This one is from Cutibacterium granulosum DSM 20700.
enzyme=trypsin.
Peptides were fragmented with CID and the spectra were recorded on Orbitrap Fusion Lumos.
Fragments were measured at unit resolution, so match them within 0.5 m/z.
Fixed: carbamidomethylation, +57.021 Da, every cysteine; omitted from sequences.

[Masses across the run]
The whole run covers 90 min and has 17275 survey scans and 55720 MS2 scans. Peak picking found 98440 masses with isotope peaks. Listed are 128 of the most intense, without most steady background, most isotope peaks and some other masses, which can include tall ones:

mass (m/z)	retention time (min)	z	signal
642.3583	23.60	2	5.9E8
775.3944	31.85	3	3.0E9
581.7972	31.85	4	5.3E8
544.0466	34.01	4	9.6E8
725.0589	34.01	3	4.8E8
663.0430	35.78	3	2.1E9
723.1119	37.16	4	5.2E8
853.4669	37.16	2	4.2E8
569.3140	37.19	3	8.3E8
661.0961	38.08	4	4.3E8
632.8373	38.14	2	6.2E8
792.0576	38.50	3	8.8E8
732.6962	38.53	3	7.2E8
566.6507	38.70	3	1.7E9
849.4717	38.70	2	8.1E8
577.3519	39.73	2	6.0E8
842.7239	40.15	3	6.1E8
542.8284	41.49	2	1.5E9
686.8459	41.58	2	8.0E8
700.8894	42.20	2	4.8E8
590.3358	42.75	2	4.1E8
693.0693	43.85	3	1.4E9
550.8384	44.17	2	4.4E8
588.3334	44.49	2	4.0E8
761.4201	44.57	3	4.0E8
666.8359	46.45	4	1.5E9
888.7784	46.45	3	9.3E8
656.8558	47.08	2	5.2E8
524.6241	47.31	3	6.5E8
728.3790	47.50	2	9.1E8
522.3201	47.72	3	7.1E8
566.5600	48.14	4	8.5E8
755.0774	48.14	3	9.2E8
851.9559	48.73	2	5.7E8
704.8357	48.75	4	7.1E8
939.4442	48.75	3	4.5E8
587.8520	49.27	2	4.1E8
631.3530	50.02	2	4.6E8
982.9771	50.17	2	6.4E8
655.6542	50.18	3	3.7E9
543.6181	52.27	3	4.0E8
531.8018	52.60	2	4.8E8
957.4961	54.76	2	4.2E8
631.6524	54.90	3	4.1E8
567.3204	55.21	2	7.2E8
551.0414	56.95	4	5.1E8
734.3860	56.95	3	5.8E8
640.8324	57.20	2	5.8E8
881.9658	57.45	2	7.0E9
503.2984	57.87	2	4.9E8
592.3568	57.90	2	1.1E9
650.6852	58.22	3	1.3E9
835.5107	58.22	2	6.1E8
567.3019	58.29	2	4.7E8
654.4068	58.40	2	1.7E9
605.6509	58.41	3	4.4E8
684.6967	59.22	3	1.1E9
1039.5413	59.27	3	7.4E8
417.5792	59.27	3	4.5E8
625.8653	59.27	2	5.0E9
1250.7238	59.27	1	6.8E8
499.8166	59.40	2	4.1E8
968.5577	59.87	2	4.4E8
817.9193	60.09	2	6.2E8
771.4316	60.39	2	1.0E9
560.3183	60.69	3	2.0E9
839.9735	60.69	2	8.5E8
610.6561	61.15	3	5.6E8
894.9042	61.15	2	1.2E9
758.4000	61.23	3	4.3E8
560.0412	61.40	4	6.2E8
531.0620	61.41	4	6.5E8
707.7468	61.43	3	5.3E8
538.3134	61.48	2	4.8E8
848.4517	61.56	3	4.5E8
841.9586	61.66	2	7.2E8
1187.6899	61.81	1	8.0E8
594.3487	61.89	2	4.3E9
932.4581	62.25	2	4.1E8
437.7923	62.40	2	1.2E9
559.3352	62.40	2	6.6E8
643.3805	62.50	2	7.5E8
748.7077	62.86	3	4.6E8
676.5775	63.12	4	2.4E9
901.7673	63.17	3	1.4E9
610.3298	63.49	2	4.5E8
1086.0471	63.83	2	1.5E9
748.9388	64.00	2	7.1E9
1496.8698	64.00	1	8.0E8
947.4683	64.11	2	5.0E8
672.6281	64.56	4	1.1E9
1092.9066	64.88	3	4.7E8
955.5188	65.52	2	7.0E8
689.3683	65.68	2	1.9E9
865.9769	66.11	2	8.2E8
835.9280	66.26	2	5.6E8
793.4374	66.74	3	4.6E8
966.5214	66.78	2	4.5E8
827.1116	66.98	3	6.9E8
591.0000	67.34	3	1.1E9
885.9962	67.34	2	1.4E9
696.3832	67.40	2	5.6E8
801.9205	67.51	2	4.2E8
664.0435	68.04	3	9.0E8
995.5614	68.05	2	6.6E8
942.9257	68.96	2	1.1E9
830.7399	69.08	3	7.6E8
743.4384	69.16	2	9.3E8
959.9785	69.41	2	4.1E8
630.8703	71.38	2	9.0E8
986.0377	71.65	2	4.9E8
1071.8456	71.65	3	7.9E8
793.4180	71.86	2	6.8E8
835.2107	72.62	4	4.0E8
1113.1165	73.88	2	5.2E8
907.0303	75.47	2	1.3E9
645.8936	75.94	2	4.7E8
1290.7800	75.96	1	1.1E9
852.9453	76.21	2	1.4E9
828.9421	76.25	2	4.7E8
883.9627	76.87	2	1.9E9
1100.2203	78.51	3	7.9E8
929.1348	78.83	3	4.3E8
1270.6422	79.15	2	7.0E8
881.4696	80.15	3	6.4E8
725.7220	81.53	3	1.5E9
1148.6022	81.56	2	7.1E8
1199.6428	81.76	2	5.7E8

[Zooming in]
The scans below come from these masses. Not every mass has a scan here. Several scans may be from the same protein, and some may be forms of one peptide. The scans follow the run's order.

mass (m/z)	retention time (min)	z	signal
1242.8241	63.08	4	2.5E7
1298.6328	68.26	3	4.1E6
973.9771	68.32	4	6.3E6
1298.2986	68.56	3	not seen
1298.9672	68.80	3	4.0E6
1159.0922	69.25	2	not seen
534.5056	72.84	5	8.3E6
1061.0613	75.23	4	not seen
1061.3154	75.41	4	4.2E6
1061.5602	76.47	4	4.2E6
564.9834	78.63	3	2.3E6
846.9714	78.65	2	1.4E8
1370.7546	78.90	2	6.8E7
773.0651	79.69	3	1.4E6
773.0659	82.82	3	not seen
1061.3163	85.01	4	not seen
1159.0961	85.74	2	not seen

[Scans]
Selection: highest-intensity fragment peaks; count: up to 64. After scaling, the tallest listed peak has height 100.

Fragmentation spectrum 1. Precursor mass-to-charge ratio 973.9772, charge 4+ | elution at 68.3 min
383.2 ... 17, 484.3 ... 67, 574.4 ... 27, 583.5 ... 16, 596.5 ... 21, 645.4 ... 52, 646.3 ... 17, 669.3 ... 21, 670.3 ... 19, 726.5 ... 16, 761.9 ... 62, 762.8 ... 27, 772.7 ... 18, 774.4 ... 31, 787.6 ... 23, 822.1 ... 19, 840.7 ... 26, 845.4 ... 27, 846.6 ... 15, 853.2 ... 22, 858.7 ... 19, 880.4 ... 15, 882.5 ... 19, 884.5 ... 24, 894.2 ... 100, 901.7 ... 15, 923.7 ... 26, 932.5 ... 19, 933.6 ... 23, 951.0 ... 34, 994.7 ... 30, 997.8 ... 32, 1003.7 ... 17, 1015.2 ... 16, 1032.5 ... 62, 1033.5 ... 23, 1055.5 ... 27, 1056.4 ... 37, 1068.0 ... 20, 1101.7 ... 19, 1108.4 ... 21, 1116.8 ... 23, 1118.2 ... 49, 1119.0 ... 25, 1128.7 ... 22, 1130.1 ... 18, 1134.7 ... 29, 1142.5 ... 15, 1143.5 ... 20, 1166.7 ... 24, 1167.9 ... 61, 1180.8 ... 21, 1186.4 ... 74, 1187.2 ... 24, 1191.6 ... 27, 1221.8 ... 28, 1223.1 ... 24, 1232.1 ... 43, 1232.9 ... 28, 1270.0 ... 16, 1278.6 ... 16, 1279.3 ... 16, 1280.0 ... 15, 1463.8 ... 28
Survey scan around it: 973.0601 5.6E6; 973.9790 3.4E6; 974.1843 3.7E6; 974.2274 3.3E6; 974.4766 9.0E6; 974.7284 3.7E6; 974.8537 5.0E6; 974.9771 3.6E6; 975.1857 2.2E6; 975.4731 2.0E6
Peaks accounted for: 574.4 [y5+] | 645.4 [y6+] | 646.3 [y6+ isotope] | 669.3 [b12++] | 726.5 [b13++] | 761.9 [b14++] | 774.4 [y7+] | 845.4 [y8+] | 846.6 [y8+ isotope] | 880.4 [b24+++] | 932.5 [y9+] | 997.8 [y19++] | 1032.5 [b9+] | 1033.5 [b9+ isotope] | 1055.5 [y20++] | 1128.7 [y21++] | 1142.5 [y11+] | 1186.4 [y22++] | 1221.8 [y23++] | 1278.6 [y24++]
Plausible peptides:
#1 AIQLHPLVCSAFNADFDGDQMAVHLPLSAEAQAEAR, probability 90%
Protein: DNA-directed RNA polymerase subunit beta' (rpoC, A0A9X5LVD1)

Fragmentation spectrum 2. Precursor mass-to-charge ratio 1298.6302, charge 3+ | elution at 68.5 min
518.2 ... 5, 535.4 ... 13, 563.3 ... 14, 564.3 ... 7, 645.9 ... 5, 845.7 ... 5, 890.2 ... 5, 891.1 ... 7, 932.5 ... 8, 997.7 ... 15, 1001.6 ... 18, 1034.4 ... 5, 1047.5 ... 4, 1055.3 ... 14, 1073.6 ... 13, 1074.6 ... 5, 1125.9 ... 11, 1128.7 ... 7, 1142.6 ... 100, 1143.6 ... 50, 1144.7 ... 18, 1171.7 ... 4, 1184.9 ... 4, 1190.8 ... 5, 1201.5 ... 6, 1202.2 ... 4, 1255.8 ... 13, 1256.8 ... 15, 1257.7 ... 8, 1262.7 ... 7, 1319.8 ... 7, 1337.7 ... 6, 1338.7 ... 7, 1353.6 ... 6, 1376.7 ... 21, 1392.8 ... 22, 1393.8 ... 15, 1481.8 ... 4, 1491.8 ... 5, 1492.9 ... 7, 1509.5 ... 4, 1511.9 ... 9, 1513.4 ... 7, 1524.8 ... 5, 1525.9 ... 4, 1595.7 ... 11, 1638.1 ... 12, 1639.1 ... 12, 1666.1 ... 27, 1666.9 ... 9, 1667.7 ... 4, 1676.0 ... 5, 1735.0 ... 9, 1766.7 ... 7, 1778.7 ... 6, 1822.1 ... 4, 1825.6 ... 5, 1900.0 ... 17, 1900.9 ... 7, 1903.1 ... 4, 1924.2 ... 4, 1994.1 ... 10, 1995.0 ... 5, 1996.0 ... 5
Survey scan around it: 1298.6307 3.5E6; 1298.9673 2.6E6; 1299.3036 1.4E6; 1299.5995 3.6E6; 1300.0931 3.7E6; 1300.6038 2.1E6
Relative to scan 1, this peptide measures about 0.99 Da heavier. Shared peaks include scan 1's y9+, y11+, y19++, y20++ and y21++.
Peaks accounted for: 535.4 [a5+] | 932.5 [y9+] | 997.7 [y19++] | 1055.3 [y20++] | 1128.7 [y21++] | 1142.6 [y11+] | 1143.6 [y11+ isotope] | 1190.8 [b11+] | 1202.2 [b22++] | 1255.8 [y12+] | 1319.8 [b12-H2O+] | 1337.7 [b12+] | 1376.7 [b25++] | 1392.8 [y13+] | 1393.8 [y13+ isotope] | 1481.8 [b27++] | 1491.8 [y14+] | 1511.9 [y28++] | 1666.1 [y31++] | 1735.0 [y32++] | 1822.1 [y17+] | 1903.1 [y35-H2O++] | 1994.1 [y19+] | 1995.0 [y19+ isotope]
Plausible peptides:
#1 AIQLHPLVCSAFN[Deamidated]ADFDGDQMAVHLPLSAEAQAEAR, probability 55%
#2 AIQLHPLVCSAFNADFDGDQ[Deamidated]MAVHLPLSAEAQAEAR, probability 15%
#3 AIQLHPLVCSAFNADFDGDQMAVHLPLSAEAQAEAR at M+1, probability 10%
Protein: DNA-directed RNA polymerase subunit beta' (rpoC, A0A9X5LVD1), if the peptide is right

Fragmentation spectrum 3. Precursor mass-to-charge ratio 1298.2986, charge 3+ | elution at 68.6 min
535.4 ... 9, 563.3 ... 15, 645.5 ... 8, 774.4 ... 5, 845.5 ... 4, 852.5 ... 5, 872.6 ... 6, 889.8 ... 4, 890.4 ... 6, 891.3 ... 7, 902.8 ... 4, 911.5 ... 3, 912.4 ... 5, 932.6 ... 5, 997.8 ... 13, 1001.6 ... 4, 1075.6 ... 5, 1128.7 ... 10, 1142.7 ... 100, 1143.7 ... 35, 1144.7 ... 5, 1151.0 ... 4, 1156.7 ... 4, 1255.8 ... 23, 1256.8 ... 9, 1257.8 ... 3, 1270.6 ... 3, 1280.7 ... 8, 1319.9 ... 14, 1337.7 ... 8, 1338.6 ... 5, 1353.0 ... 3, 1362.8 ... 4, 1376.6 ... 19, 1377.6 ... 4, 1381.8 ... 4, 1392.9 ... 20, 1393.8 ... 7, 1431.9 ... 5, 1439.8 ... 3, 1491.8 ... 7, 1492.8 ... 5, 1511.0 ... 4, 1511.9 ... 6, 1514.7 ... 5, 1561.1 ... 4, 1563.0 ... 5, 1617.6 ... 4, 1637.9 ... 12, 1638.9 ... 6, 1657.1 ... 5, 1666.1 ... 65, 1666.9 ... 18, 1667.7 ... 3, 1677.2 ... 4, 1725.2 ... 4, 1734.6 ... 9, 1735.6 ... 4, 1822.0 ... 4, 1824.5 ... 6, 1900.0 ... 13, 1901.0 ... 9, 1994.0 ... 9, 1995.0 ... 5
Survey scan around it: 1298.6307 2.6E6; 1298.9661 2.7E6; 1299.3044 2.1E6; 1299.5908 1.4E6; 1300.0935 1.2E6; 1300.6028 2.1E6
Same neutral mass as scan 1, at another charge and at about the same time. The peaks in common include scan 1's y6+, y7+, y8+, y9+, y11+, y19++ and y21++.
Peaks accounted for: 535.4 [a5+] | 563.3 [b5+] | 645.5 [y6+] | 774.4 [y7+] | 845.5 [y8+] | 872.6 [b8+] | 932.6 [y9+] | 997.8 [y19++] | 1128.7 [y21++] | 1142.7 [y11+] | 1143.7 [y11+ isotope] | 1255.8 [y12+] | 1256.8 [y12+ isotope] | 1319.9 [b24++] | 1337.7 [b12+] | 1338.6 [b12+ isotope] | 1376.6 [b25++] | 1392.9 [y13+] | 1393.8 [y13+ isotope] | 1491.8 [y14+] | 1492.8 [y14+ isotope] | 1563.0 [y15+] | 1617.6 [y30++] | 1637.9 [b15+] | 1638.9 [b15+ isotope] | 1666.1 [y31++] | 1734.6 [y32++] | 1822.0 [y17+] | 1824.5 [b34++] | 1900.0 [b17+] | 1901.0 [b17+ isotope] | 1994.0 [y19+] | 1995.0 [y19+ isotope]
Plausible peptides:
#1 AIQLHPLVCSAFNADFDGDQMAVHLPLSAEAQAEAR, probability 99%
Protein: DNA-directed RNA polymerase subunit beta' (rpoC, A0A9X5LVD1)

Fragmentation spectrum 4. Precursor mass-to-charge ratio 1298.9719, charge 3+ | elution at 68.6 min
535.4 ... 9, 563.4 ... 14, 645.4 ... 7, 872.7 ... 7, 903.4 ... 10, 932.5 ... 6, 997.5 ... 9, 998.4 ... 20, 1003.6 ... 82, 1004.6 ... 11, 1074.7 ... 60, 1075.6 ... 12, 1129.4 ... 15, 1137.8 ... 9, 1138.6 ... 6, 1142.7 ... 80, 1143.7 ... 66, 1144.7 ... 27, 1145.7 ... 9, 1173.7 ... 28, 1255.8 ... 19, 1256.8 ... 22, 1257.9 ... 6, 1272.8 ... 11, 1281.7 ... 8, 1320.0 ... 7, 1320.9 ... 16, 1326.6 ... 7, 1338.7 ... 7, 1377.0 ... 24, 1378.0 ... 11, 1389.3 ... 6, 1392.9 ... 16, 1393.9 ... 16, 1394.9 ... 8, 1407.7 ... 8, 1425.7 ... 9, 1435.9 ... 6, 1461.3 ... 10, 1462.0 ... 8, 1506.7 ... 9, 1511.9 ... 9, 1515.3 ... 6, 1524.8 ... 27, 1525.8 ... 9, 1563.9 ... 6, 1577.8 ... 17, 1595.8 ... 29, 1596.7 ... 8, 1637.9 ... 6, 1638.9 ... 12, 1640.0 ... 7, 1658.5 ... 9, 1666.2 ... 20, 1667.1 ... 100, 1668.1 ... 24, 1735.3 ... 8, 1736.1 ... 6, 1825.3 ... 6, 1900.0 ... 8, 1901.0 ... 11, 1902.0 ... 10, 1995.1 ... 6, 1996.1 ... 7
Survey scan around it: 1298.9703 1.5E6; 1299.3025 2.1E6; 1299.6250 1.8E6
Peaks accounted for: 563.4 [b5+] | 645.4 [y6+] | 872.7 [b8+] | 932.5 [y9+] | 997.5 [y19++] | 1142.7 [y11+] | 1143.7 [y11+ isotope] | 1173.7 [b11-NH3+] | 1255.8 [y12+] | 1377.0 [b25++] | 1392.9 [y13+] | 1393.9 [y13+ isotope] | 1435.9 [b13-NH3+] | 1511.9 [y28++] | 1638.9 [b15+] | 1640.0 [b15+ isotope] | 1666.2 [y31++] | 1735.3 [y32++] | 1901.0 [b17+] | 1902.0 [b17+ isotope]
Plausible peptides:
#1 AIQLHPLVCSAFN[Deamidated]ADFDGDQMAVHLPLSAEAQAEAR at M+1, probability 35%
#2 AIQLHPLVCSAFNADFDGDQMAVHLPLSAEAQAEAR at M+2, probability 30%
#3 AIQLHPLVCSAFNADFDGDQ[Deamidated]MAVHLPLSAEAQAEAR at M+1, probability 25%
Either deamidation, or the instrument picked a heavier isotope.
Protein: DNA-directed RNA polymerase subunit beta' (rpoC, A0A9X5LVD1)

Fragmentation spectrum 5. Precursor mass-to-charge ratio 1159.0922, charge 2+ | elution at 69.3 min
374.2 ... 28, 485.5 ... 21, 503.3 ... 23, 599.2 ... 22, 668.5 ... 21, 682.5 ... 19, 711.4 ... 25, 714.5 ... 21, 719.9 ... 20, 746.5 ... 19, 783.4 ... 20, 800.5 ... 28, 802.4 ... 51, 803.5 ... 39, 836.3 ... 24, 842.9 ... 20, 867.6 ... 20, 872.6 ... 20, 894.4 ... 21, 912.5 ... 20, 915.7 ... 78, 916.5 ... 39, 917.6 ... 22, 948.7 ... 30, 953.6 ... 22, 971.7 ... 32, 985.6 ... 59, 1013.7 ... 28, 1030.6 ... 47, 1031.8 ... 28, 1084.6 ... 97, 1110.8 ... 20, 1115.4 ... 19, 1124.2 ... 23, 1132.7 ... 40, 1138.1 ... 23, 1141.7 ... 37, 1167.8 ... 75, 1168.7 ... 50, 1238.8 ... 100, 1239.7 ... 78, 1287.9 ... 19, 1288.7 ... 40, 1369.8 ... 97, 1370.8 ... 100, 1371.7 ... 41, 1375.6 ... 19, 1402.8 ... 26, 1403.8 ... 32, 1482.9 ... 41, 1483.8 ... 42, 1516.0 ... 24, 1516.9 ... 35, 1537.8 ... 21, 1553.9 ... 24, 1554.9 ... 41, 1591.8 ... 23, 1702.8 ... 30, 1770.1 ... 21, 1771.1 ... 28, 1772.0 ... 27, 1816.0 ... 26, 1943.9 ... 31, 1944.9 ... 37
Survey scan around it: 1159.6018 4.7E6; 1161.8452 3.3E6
Peaks accounted for: 374.2 [y4+] | 503.3 [y5+] | 746.5 [b7-H2O+] | 802.4 [y8+] | 915.7 [y9+] | 916.5 [y9+ isotope] | 948.7 [b9+] | 985.6 [y19++] | 1013.7 [y10-NH3+] | 1030.6 [y10+] | 1031.8 [y10+ isotope] | 1132.7 [b11-H2O+] | 1167.8 [y11+] | 1168.7 [y11+ isotope] | 1238.8 [y12+] | 1239.7 [y12+ isotope] | 1287.9 [b12+] | 1369.8 [y13+] | 1370.8 [y13+ isotope] | 1402.8 [b13+] | 1482.9 [y14+] | 1483.8 [y14+ isotope] | 1516.0 [b14+] | 1553.9 [y15+] | 1554.9 [b15-H2O+] | 1770.1 [y17+] | 1943.9 [b18+] | 1944.9 [b18+ isotope]
Plausible peptides:
#1 VFTSLSEAIMAHDLGELEVGAK, probability 99%
Protein: DNA-directed RNA polymerase subunit beta' (rpoC, A0A9X5LVD1)

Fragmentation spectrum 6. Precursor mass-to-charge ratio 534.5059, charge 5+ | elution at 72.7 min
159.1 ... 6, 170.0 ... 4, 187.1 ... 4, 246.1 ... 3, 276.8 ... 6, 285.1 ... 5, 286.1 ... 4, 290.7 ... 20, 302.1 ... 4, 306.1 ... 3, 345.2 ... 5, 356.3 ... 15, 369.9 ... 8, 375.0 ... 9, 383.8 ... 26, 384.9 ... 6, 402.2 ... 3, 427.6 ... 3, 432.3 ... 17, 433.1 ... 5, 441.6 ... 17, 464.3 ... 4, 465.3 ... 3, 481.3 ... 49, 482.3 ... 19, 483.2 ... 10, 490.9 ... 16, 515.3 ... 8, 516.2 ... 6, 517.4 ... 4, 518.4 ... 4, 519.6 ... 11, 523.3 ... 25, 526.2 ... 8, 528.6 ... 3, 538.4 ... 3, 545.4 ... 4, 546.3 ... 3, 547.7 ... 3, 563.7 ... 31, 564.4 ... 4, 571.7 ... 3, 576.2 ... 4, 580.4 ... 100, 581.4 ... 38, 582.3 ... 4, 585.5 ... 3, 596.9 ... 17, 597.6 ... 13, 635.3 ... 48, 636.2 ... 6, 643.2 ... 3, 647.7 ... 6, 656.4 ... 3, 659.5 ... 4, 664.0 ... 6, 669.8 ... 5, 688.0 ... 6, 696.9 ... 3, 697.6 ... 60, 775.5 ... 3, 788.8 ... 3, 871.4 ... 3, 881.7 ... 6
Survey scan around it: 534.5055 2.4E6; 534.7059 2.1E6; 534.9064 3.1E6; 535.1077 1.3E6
Peaks accounted for: 159.1 [W immonium] | 285.1 [b2+] | 290.7 [b5++] | 356.3 [y6++] | 375.0 [b6-H2O++] | 383.8 [b6++] | 402.2 [y3+] | 441.6 [b7++] | 464.3 [b4-NH3+] | 481.3 [b4+] | 482.3 [b4+ isotope] | 490.9 [b8++] | 515.3 [y4+] | 563.7 [y14+++] | 580.4 [b5+] | 581.4 [b5+ isotope] | 596.9 [y15+++] | 635.3 [y16+++] | 659.5 [y11++] | 697.6 [y17+++]
Plausible peptides:
#1 QRPVVWDVLEEVIKEHPVLLNR, probability 99%
Protein: DNA-directed RNA polymerase subunit beta' (rpoC, A0A9X5LVD1)

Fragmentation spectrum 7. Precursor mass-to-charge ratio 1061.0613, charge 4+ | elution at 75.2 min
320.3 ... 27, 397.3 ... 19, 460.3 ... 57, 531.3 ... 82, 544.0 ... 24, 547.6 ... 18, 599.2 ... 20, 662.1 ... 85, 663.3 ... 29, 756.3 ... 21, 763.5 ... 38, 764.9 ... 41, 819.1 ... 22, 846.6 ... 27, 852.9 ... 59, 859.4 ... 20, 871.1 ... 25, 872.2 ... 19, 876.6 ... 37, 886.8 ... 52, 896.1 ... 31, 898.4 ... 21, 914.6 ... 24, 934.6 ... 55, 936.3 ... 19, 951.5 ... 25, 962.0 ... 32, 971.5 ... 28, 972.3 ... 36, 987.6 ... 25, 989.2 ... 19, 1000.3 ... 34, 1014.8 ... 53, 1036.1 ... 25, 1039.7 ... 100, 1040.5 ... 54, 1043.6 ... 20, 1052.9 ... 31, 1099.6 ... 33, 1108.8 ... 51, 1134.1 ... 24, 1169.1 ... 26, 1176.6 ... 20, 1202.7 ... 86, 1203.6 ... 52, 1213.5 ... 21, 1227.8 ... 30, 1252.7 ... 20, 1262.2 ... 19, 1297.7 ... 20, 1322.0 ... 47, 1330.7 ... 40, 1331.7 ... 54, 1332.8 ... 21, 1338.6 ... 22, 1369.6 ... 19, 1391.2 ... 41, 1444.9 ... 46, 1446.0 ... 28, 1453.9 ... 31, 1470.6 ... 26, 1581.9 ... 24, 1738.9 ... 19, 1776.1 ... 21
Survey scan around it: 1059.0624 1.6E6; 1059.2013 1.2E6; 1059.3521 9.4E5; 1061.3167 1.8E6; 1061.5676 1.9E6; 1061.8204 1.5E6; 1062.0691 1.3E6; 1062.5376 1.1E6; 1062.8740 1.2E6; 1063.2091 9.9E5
Peaks accounted for: 460.3 [y4+] | 531.3 [y5+] | 662.1 [y6+] | 756.3 [b14++] | 763.5 [y7+] | 859.4 [y8-NH3+] | 876.6 [y8+] | 896.1 [b25+++] | 971.5 [b27+++] | 1039.7 [y9+] | 1043.6 [b20-H2O++] | 1052.9 [b20++] | 1099.6 [b10+] | 1202.7 [y10+] | 1203.6 [y10+ isotope] | 1213.5 [b23++] | 1227.8 [b11+] | 1330.7 [y12+]
Plausible peptides:
#1 VLMLSTNNILKPADGRPVALPSHEMIIGAYYLTMALDGR, probability 90%
Protein: DNA-directed RNA polymerase subunit beta' (rpoC, A0A9X5LVD1)

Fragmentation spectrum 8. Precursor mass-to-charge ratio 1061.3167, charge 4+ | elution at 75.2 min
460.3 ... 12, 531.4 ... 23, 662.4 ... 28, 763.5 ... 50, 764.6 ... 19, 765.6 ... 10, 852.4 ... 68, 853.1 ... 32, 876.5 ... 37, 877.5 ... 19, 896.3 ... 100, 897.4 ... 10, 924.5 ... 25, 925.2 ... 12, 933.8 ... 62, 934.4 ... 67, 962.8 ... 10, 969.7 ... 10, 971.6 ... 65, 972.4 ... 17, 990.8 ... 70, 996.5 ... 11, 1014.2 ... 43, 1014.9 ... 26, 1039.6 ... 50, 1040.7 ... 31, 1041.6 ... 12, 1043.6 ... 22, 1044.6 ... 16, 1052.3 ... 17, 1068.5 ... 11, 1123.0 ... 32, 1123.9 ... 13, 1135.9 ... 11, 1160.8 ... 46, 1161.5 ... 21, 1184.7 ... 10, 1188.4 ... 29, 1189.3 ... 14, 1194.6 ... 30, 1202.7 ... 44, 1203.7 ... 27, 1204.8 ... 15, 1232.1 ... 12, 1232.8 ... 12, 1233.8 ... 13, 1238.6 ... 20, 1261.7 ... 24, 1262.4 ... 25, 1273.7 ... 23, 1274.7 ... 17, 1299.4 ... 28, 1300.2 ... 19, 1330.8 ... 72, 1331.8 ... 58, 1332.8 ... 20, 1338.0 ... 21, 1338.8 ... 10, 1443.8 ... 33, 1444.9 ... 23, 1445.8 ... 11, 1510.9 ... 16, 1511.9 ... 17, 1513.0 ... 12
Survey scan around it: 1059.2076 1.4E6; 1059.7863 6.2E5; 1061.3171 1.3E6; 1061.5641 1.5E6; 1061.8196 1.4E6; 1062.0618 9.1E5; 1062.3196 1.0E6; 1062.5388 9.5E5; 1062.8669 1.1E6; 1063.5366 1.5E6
Peaks accounted for: 460.3 [y4+] | 531.4 [y5+] | 662.4 [y6+] | 763.5 [y7+] | 764.6 [y7+ isotope] | 852.4 [b24+++] | 876.5 [y8+] | 877.5 [y8+ isotope] | 933.8 [b26+++] | 971.6 [b27+++] | 1014.2 [b29+++] | 1039.6 [y9+] | 1040.7 [y9+ isotope] | 1135.9 [b22-H2O++] | 1160.8 [b32+++] | 1202.7 [y10+] | 1203.7 [y10+ isotope] | 1262.4 [y35+++] | 1273.7 [y11+] | 1274.7 [y11+ isotope] | 1300.2 [y36+++] | 1330.8 [y12+] | 1331.8 [y12+ isotope] | 1338.0 [y24++] | 1443.8 [y13+] | 1444.9 [y13+ isotope] | 1510.9 [b14+]
Plausible peptides:
#1 VLMLSTNNILKPADGRPVALPSHEMIIGAYYLTMALDGR at M+1, probability 75%
#2 VLMLSTNNILKPADGR[Deamidated]PVALPSHEMIIGAYYLTMALDGR, probability 10%
Protein: DNA-directed RNA polymerase subunit beta' (rpoC, A0A9X5LVD1), if the peptide is right

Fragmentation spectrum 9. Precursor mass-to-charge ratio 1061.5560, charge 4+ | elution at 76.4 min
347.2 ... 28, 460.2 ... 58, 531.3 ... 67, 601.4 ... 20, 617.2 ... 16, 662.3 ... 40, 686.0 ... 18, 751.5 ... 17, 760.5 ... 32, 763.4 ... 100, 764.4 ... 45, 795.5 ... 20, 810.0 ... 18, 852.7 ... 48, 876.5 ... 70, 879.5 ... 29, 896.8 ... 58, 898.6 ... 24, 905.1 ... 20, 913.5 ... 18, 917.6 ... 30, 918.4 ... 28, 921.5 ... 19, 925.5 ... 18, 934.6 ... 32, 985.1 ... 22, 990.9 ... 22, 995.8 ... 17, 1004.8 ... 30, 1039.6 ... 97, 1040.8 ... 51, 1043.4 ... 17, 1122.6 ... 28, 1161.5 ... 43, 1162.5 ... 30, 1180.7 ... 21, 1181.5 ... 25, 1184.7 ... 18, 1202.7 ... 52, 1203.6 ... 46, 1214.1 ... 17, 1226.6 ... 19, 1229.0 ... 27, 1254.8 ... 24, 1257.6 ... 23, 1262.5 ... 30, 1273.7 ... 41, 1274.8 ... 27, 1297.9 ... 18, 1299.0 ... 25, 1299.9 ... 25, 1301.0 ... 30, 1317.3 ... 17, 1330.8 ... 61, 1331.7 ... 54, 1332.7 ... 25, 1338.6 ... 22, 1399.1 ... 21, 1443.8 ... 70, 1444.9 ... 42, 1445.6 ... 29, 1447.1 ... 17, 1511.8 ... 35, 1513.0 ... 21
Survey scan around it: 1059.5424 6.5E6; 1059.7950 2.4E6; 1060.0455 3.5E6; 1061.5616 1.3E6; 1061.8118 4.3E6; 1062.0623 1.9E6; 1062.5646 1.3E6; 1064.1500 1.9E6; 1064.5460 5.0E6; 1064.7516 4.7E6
Relative to scan 7, this peptide measures about 1.98 Da heavier. Recurring here: scan 7's y4+, y5+, y6+, y7+, y8+, y9+, y10+ and y12+.
Peaks accounted for: 347.2 [y3+] | 460.2 [y4+] | 531.3 [y5+] | 662.3 [y6+] | 751.5 [y20+++] | 760.5 [b7+] | 763.4 [y7+] | 764.4 [y7+ isotope] | 810.0 [b23+++] | 876.5 [y8+] | 896.8 [b25+++] | 934.6 [b26+++] | 1039.6 [y9+] | 1040.8 [y9+ isotope] | 1161.5 [y21++] | 1202.7 [y10+] | 1203.6 [y10+ isotope] | 1214.1 [b23++] | 1273.7 [y11+] | 1274.8 [y11+ isotope] | 1297.9 [a12+] | 1301.0 [y36+++] | 1330.8 [y12+] | 1331.7 [y12+ isotope] | 1338.6 [y24++ or y37-H2O+++] | 1443.8 [y13+] | 1444.9 [y13+ isotope] | 1511.8 [b14+] | 1513.0 [b14+ isotope]
Plausible peptides:
#1 VLMLSTN[Deamidated]NILKPADGR[Deamidated]PVALPSHEMIIGAYYLTMALDGR, probability 75%
#2 VLMLSTNN[Deamidated]ILKPADGR[Deamidated]PVALPSHEMIIGAYYLTMALDGR, probability 20%
Positional isomers that this scan does not fully resolve.
Protein: DNA-directed RNA polymerase subunit beta' (rpoC, A0A9X5LVD1)

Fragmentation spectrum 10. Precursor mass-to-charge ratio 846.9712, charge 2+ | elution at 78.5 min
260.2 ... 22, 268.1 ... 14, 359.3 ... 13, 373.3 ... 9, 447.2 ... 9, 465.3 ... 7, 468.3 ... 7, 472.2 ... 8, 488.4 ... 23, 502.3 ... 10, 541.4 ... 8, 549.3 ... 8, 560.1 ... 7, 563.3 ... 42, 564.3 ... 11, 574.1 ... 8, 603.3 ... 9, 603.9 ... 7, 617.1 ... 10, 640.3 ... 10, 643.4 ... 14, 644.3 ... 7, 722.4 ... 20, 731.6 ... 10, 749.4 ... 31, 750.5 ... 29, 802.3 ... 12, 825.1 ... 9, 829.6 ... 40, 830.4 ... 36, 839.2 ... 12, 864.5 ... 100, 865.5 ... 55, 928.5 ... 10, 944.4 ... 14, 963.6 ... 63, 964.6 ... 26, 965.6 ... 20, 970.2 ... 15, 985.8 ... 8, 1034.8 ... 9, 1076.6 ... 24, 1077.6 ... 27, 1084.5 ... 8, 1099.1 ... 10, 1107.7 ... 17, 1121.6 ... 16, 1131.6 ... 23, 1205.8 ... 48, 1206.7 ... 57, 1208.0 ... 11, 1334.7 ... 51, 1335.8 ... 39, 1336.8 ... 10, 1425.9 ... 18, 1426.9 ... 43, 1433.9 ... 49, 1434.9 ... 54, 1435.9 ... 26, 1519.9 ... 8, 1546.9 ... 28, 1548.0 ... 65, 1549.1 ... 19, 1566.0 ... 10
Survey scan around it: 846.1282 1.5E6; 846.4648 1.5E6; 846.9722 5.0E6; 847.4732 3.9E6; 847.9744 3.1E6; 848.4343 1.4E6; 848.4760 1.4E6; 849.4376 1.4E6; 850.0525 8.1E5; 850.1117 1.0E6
Peaks accounted for: 260.2 [y2+] | 268.1 [b2+] | 359.3 [y3+] | 447.2 [b4-NH3+] | 488.4 [y4+] | 563.3 [b5+] | 564.3 [b5+ isotope] | 603.3 [b10++] | 731.6 [b6-H2O+] | 749.4 [b6+] | 829.6 [y7+] | 864.5 [b7+] | 865.5 [b7+ isotope] | 944.4 [y8+] | 963.6 [b8+] | 964.6 [b8+ isotope] | 1076.6 [b9+] | 1205.8 [b10+] | 1334.7 [b11+] | 1335.8 [b11+ isotope] | 1425.9 [y12+] | 1433.9 [b12+] | 1434.9 [b12+ isotope] | 1546.9 [b13+]
Plausible peptides:
#1 [Gln->pyro-Glu]-QRPVVWDVLEEVIK, probability 99%
Protein: DNA-directed RNA polymerase subunit beta' (rpoC, A0A9X5LVD1)

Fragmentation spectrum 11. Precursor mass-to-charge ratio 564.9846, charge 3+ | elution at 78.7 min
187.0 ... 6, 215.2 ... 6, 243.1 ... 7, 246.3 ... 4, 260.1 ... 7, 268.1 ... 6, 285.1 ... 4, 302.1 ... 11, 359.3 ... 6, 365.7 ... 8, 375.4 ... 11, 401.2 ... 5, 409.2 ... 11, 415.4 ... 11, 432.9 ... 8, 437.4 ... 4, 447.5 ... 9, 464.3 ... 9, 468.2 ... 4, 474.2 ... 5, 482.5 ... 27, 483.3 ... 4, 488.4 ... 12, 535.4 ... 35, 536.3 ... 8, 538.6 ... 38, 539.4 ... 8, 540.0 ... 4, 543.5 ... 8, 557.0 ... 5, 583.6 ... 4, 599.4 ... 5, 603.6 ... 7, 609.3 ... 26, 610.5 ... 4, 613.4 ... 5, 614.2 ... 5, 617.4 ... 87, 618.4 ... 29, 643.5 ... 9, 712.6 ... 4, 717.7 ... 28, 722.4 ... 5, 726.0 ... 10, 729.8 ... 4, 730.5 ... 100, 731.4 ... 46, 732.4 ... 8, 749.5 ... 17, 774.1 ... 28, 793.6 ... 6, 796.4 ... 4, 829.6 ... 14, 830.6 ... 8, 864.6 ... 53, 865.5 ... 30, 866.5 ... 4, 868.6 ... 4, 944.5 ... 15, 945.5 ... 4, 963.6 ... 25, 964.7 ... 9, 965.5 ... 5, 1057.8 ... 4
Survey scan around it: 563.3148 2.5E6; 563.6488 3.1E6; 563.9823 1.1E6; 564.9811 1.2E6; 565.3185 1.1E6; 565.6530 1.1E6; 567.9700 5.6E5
The same neutral mass as scan 10, at another charge and at about the same time. The peaks in common include scan 10's b6+, b7+, b8+, b10++, y3+, y4+, y7+ and y8+.
Peaks accounted for: 359.3 [y3+] | 375.4 [b6++] | 415.4 [y7++] | 432.9 [b7++] | 464.3 [b4+] | 482.5 [b8++] | 488.4 [y4+] | 535.4 [a5+] | 538.6 [b9++] | 599.4 [y5-H2O+] | 603.6 [b10++] | 617.4 [y5+] | 618.4 [y5+ isotope] | 717.7 [b12++] | 730.5 [y6+] | 731.4 [y6+ isotope] | 749.5 [b6+] | 774.1 [b13++] | 829.6 [y7+] | 830.6 [y7+ isotope] | 864.6 [b7+] | 865.5 [b7+ isotope] | 944.5 [y8+] | 945.5 [y8+ isotope] | 963.6 [b8+] | 964.7 [b8+ isotope]
Plausible peptides:
#1 [Gln->pyro-Glu]-QRPVVWDVLEEVIK, probability 99%
Protein: DNA-directed RNA polymerase subunit beta' (rpoC, A0A9X5LVD1)

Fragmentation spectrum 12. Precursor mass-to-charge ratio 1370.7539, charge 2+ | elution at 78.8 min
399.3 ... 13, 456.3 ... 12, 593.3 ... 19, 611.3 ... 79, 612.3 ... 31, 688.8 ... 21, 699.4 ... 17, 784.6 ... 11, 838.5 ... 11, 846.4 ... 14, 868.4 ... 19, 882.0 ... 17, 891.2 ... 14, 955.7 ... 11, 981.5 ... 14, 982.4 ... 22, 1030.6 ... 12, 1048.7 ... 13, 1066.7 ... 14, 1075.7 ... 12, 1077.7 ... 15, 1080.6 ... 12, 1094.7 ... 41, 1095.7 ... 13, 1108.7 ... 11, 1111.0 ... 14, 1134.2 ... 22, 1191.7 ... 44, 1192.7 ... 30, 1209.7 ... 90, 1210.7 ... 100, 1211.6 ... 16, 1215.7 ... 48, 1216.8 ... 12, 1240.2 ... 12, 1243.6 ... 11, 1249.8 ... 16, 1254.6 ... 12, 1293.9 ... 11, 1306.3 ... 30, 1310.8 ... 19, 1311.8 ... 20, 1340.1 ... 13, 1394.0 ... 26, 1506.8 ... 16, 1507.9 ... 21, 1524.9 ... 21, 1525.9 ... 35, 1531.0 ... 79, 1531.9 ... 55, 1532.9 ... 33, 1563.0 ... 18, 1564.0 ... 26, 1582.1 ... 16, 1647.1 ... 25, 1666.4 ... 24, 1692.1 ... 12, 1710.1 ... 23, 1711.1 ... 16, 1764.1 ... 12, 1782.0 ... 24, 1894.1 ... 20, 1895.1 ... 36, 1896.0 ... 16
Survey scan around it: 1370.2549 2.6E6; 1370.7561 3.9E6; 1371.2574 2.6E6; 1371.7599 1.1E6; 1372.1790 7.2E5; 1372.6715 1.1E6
Peaks accounted for: 399.3 [b3+] | 456.3 [y4+] | 593.3 [b5-H2O+] | 611.3 [b5+] | 612.3 [b5+ isotope] | 699.4 [y6+] | 846.4 [y7+] | 868.4 [b8+] | 891.2 [b17++] | 981.5 [b9+] | 1030.6 [y9+] | 1066.7 [a10+] | 1077.7 [b10-NH3+] | 1094.7 [b10+] | 1095.7 [b10+ isotope] | 1191.7 [b11-H2O+] | 1192.7 [b11-H2O+ isotope] | 1209.7 [b11+] | 1215.7 [y11+] | 1216.8 [y11+ isotope] | 1310.8 [b12+] | 1311.8 [y12-NH3+] | 1506.8 [b14-H2O+] | 1507.9 [b14-NH3+] | 1524.9 [b14+] | 1531.0 [y14+] | 1531.9 [y14+ isotope] | 1564.0 [b15-H2O+] | 1692.1 [b16-H2O+] | 1710.1 [b16+] | 1711.1 [b16+ isotope] | 1894.1 [b18+]
Plausible peptides:
#1 ELRPDGSILLDTTLGQAIFNEVLPK at M+1, probability 60%
#2 ELRPDGSILLDTTLGQ[Deamidated]AIFNEVLPK, probability 40%
Either deamidation, or the instrument picked a heavier isotope.
Protein: DNA-directed RNA polymerase subunit beta' (rpoC, A0A9X5LVD1)

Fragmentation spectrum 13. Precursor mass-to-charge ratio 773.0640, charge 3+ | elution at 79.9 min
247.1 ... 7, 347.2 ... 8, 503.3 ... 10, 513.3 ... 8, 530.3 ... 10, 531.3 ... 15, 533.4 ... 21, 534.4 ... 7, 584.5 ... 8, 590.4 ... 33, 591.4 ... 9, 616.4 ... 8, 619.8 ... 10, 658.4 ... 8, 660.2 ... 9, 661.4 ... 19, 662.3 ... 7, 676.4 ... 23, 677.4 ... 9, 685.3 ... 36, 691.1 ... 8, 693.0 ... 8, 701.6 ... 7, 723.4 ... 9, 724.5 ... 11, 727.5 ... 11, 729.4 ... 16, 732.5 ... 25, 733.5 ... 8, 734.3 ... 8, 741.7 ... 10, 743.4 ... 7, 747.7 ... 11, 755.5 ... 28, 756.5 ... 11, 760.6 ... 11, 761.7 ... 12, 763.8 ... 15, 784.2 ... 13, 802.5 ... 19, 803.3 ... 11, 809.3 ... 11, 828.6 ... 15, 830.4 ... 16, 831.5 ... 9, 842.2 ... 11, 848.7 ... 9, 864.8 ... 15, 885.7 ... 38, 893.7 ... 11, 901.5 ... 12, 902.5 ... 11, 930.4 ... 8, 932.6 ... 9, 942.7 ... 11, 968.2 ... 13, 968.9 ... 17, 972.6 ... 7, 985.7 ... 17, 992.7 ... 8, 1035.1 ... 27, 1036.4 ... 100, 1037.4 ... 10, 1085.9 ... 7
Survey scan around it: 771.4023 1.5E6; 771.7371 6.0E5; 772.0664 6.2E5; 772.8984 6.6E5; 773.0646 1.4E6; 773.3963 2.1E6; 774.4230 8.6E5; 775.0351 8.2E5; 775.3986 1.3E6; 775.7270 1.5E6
The same neutral mass as scan 5, at another charge, but 11 min later. Recurring here: scan 5's y5+, y8+ and y19++.
Peaks accounted for: 247.1 [b2+] | 503.3 [y5+] | 530.3 [b5-H2O+] | 584.5 [y11++] | 616.4 [y6+] | 619.8 [y12++] | 685.3 [y13++] | 693.0 [b13-H2O++] | 727.5 [y7-H2O+] | 802.5 [y8+] | 803.3 [y8+ isotope] | 842.2 [y16++] | 885.7 [y17++] | 930.4 [b9-H2O+] | 972.6 [b18++] | 985.7 [y19++] | 1036.4 [y20++] | 1085.9 [b21++]
Plausible peptides:
#1 VFTSLSEAIMAHDLGELEVGAK, probability 99%
Protein: DNA-directed RNA polymerase subunit beta' (rpoC, A0A9X5LVD1)

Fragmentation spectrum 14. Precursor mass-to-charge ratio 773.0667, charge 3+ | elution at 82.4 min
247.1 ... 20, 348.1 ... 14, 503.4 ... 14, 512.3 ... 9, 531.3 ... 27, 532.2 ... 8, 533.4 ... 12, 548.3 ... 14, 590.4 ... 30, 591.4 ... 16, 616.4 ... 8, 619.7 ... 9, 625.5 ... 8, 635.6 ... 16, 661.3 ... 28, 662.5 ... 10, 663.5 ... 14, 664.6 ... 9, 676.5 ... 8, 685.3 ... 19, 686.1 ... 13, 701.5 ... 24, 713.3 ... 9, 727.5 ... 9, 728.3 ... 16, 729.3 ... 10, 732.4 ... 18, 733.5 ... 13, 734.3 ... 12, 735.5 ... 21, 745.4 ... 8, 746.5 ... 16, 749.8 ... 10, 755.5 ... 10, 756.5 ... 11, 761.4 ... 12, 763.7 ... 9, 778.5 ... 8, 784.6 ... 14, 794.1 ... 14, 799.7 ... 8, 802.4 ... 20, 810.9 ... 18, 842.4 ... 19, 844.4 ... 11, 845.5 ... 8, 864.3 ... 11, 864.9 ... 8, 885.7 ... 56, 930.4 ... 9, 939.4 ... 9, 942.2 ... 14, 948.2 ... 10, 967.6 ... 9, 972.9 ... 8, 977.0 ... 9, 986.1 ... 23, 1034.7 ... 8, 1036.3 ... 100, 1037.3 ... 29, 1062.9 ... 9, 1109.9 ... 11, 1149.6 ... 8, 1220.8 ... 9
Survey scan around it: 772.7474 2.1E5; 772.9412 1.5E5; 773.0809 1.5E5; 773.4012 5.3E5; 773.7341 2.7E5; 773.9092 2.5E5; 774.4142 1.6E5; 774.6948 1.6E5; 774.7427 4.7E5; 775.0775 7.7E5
The same precursor as scan 13, but 3 min later. The peaks in common include that scan's b2+, y5+, y6+, y8+, y17++ and y20++.
Peaks accounted for: 247.1 [b2+] | 348.1 [b3+] | 503.4 [y5+] | 548.3 [b5+] | 616.4 [y6+] | 676.5 [y13-H2O++] | 685.3 [y13++ or y20-H2O+++] | 727.5 [y7-H2O+] | 745.4 [y7+] | 802.4 [y8+] | 842.4 [y16++ or b16-H2O++] | 885.7 [y17++] | 942.2 [y18++] | 1036.3 [y20++] | 1109.9 [y21++] | 1149.6 [y11-H2O+]
Plausible peptides:
#1 VFTSLSEAIMAHDLGELEVGAK, probability 99%
Protein: DNA-directed RNA polymerase subunit beta' (rpoC, A0A9X5LVD1)

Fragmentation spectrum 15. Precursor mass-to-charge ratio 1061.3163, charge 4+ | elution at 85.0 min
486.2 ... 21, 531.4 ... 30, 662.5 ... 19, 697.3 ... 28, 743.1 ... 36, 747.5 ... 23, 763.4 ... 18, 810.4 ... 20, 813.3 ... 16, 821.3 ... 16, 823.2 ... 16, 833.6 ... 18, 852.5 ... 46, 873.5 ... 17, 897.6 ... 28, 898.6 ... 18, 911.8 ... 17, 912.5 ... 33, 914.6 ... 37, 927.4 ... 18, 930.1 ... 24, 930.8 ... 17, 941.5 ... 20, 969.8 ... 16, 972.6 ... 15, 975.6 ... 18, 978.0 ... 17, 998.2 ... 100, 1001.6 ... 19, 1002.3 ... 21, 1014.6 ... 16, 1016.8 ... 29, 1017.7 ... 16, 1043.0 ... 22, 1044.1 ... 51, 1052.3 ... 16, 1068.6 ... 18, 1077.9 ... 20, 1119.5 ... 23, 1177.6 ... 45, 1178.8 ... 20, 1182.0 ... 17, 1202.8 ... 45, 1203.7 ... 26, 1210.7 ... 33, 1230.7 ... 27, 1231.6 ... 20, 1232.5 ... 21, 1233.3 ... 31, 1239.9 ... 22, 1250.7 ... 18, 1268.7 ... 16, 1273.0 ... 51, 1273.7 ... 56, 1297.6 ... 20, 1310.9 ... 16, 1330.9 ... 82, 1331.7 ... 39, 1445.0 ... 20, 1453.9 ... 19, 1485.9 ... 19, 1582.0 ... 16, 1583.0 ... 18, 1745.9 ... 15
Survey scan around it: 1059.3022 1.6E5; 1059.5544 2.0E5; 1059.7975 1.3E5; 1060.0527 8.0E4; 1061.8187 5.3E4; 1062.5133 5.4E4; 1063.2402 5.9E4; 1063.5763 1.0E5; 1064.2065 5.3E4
Peaks accounted for: 531.4 [y5+] | 662.5 [y6+] | 763.4 [y7+] | 852.5 [b24+++] | 873.5 [b8+] | 1068.6 [b30+++] | 1202.8 [y10+] | 1203.7 [y10+ isotope] | 1210.7 [b11-NH3+ or y22++] | 1273.7 [y11+] | 1330.9 [y12+] | 1331.7 [y12+ isotope]
Plausible peptides:
#1 VLMLSTNNILKPADGRPVALPSHEMIIGAYYLTMALDGR at M+1, probability 90%
Protein: DNA-directed RNA polymerase subunit beta' (rpoC, A0A9X5LVD1)

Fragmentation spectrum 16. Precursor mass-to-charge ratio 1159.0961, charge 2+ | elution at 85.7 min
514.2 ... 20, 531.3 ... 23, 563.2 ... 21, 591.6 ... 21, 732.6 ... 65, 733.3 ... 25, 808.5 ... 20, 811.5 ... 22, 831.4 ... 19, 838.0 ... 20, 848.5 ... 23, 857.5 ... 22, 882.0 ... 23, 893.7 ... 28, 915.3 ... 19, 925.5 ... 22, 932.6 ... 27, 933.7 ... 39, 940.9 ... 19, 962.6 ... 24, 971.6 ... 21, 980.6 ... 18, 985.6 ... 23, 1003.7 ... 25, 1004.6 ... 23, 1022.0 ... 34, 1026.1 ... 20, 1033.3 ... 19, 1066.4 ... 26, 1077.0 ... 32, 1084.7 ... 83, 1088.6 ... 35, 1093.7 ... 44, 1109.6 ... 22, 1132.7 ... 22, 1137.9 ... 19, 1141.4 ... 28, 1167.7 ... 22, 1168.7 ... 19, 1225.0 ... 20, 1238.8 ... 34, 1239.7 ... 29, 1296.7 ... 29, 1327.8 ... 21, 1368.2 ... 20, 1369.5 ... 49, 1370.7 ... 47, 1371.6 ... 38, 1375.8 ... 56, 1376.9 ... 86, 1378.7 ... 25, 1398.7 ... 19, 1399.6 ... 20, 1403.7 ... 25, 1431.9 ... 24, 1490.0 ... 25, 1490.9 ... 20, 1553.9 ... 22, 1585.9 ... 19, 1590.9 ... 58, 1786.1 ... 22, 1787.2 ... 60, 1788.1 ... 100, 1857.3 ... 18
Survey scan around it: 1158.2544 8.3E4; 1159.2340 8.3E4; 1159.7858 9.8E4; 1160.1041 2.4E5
The same precursor as scan 5, but 16 min later. Shared peaks include that scan's y9+, y11+, y12+, y13+, y15+ and y19++.
Peaks accounted for: 915.3 [y9+] | 985.6 [y19++] | 1022.0 [b19++] | 1109.6 [y21++] | 1132.7 [b11-H2O+] | 1167.7 [y11+] | 1168.7 [y11+ isotope] | 1238.8 [y12+] | 1239.7 [y12+ isotope] | 1369.5 [y13+] | 1370.7 [y13+ isotope] | 1553.9 [y15+]
Plausible peptides:
#1 VFTSLSEAIMAHDLGELEVGAK, probability 90%
Protein: DNA-directed RNA polymerase subunit beta' (rpoC, A0A9X5LVD1)

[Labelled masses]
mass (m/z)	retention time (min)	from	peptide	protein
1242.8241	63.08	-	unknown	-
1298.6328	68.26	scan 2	AIQLHPLVCSAFN[Deamidated]ADFDGDQMAVHLPLSAEAQAEAR (uncertain)	rpoC, if the peptide is right
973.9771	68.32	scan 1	AIQLHPLVCSAFNADFDGDQMAVHLPLSAEAQAEAR	rpoC
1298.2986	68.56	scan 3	AIQLHPLVCSAFNADFDGDQMAVHLPLSAEAQAEAR	rpoC
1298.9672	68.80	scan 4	AIQLHPLVCSAFN[Deamidated]ADFDGDQMAVHLPLSAEAQAEAR at M+1 (uncertain)	rpoC
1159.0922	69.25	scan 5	VFTSLSEAIMAHDLGELEVGAK	rpoC
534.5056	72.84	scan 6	QRPVVWDVLEEVIKEHPVLLNR	rpoC
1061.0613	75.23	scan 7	VLMLSTNNILKPADGRPVALPSHEMIIGAYYLTMALDGR	rpoC
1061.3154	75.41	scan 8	VLMLSTNNILKPADGRPVALPSHEMIIGAYYLTMALDGR at M+1 (uncertain)	rpoC, if the peptide is right
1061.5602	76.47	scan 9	VLMLSTN[Deamidated]NILKPADGR[Deamidated]PVALPSHEMIIGAYYLTMALDGR (site uncertain)	rpoC
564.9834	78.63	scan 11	[Gln->pyro-Glu]-QRPVVWDVLEEVIK	rpoC
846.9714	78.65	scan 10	[Gln->pyro-Glu]-QRPVVWDVLEEVIK	rpoC
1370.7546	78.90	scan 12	ELRPDGSILLDTTLGQAIFNEVLPK at M+1 (uncertain)	rpoC
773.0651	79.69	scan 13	VFTSLSEAIMAHDLGELEVGAK	rpoC
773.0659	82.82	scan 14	VFTSLSEAIMAHDLGELEVGAK	rpoC
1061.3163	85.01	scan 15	VLMLSTNNILKPADGRPVALPSHEMIIGAYYLTMALDGR at M+1	rpoC
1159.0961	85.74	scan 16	VFTSLSEAIMAHDLGELEVGAK	rpoC

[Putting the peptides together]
- Scans 1, 3, 4, 5, 6, 7, 9, 10, 11, 12, 13, 14, 15 and 16: 6 peptides of DNA-directed RNA polymerase subunit beta' (rpoC, A0A9X5LVD1). These scans cover residues 479-500, 521-595, 601-622 and 637-661 of its 1293 residues. Scans 2 and 8 may belong here too.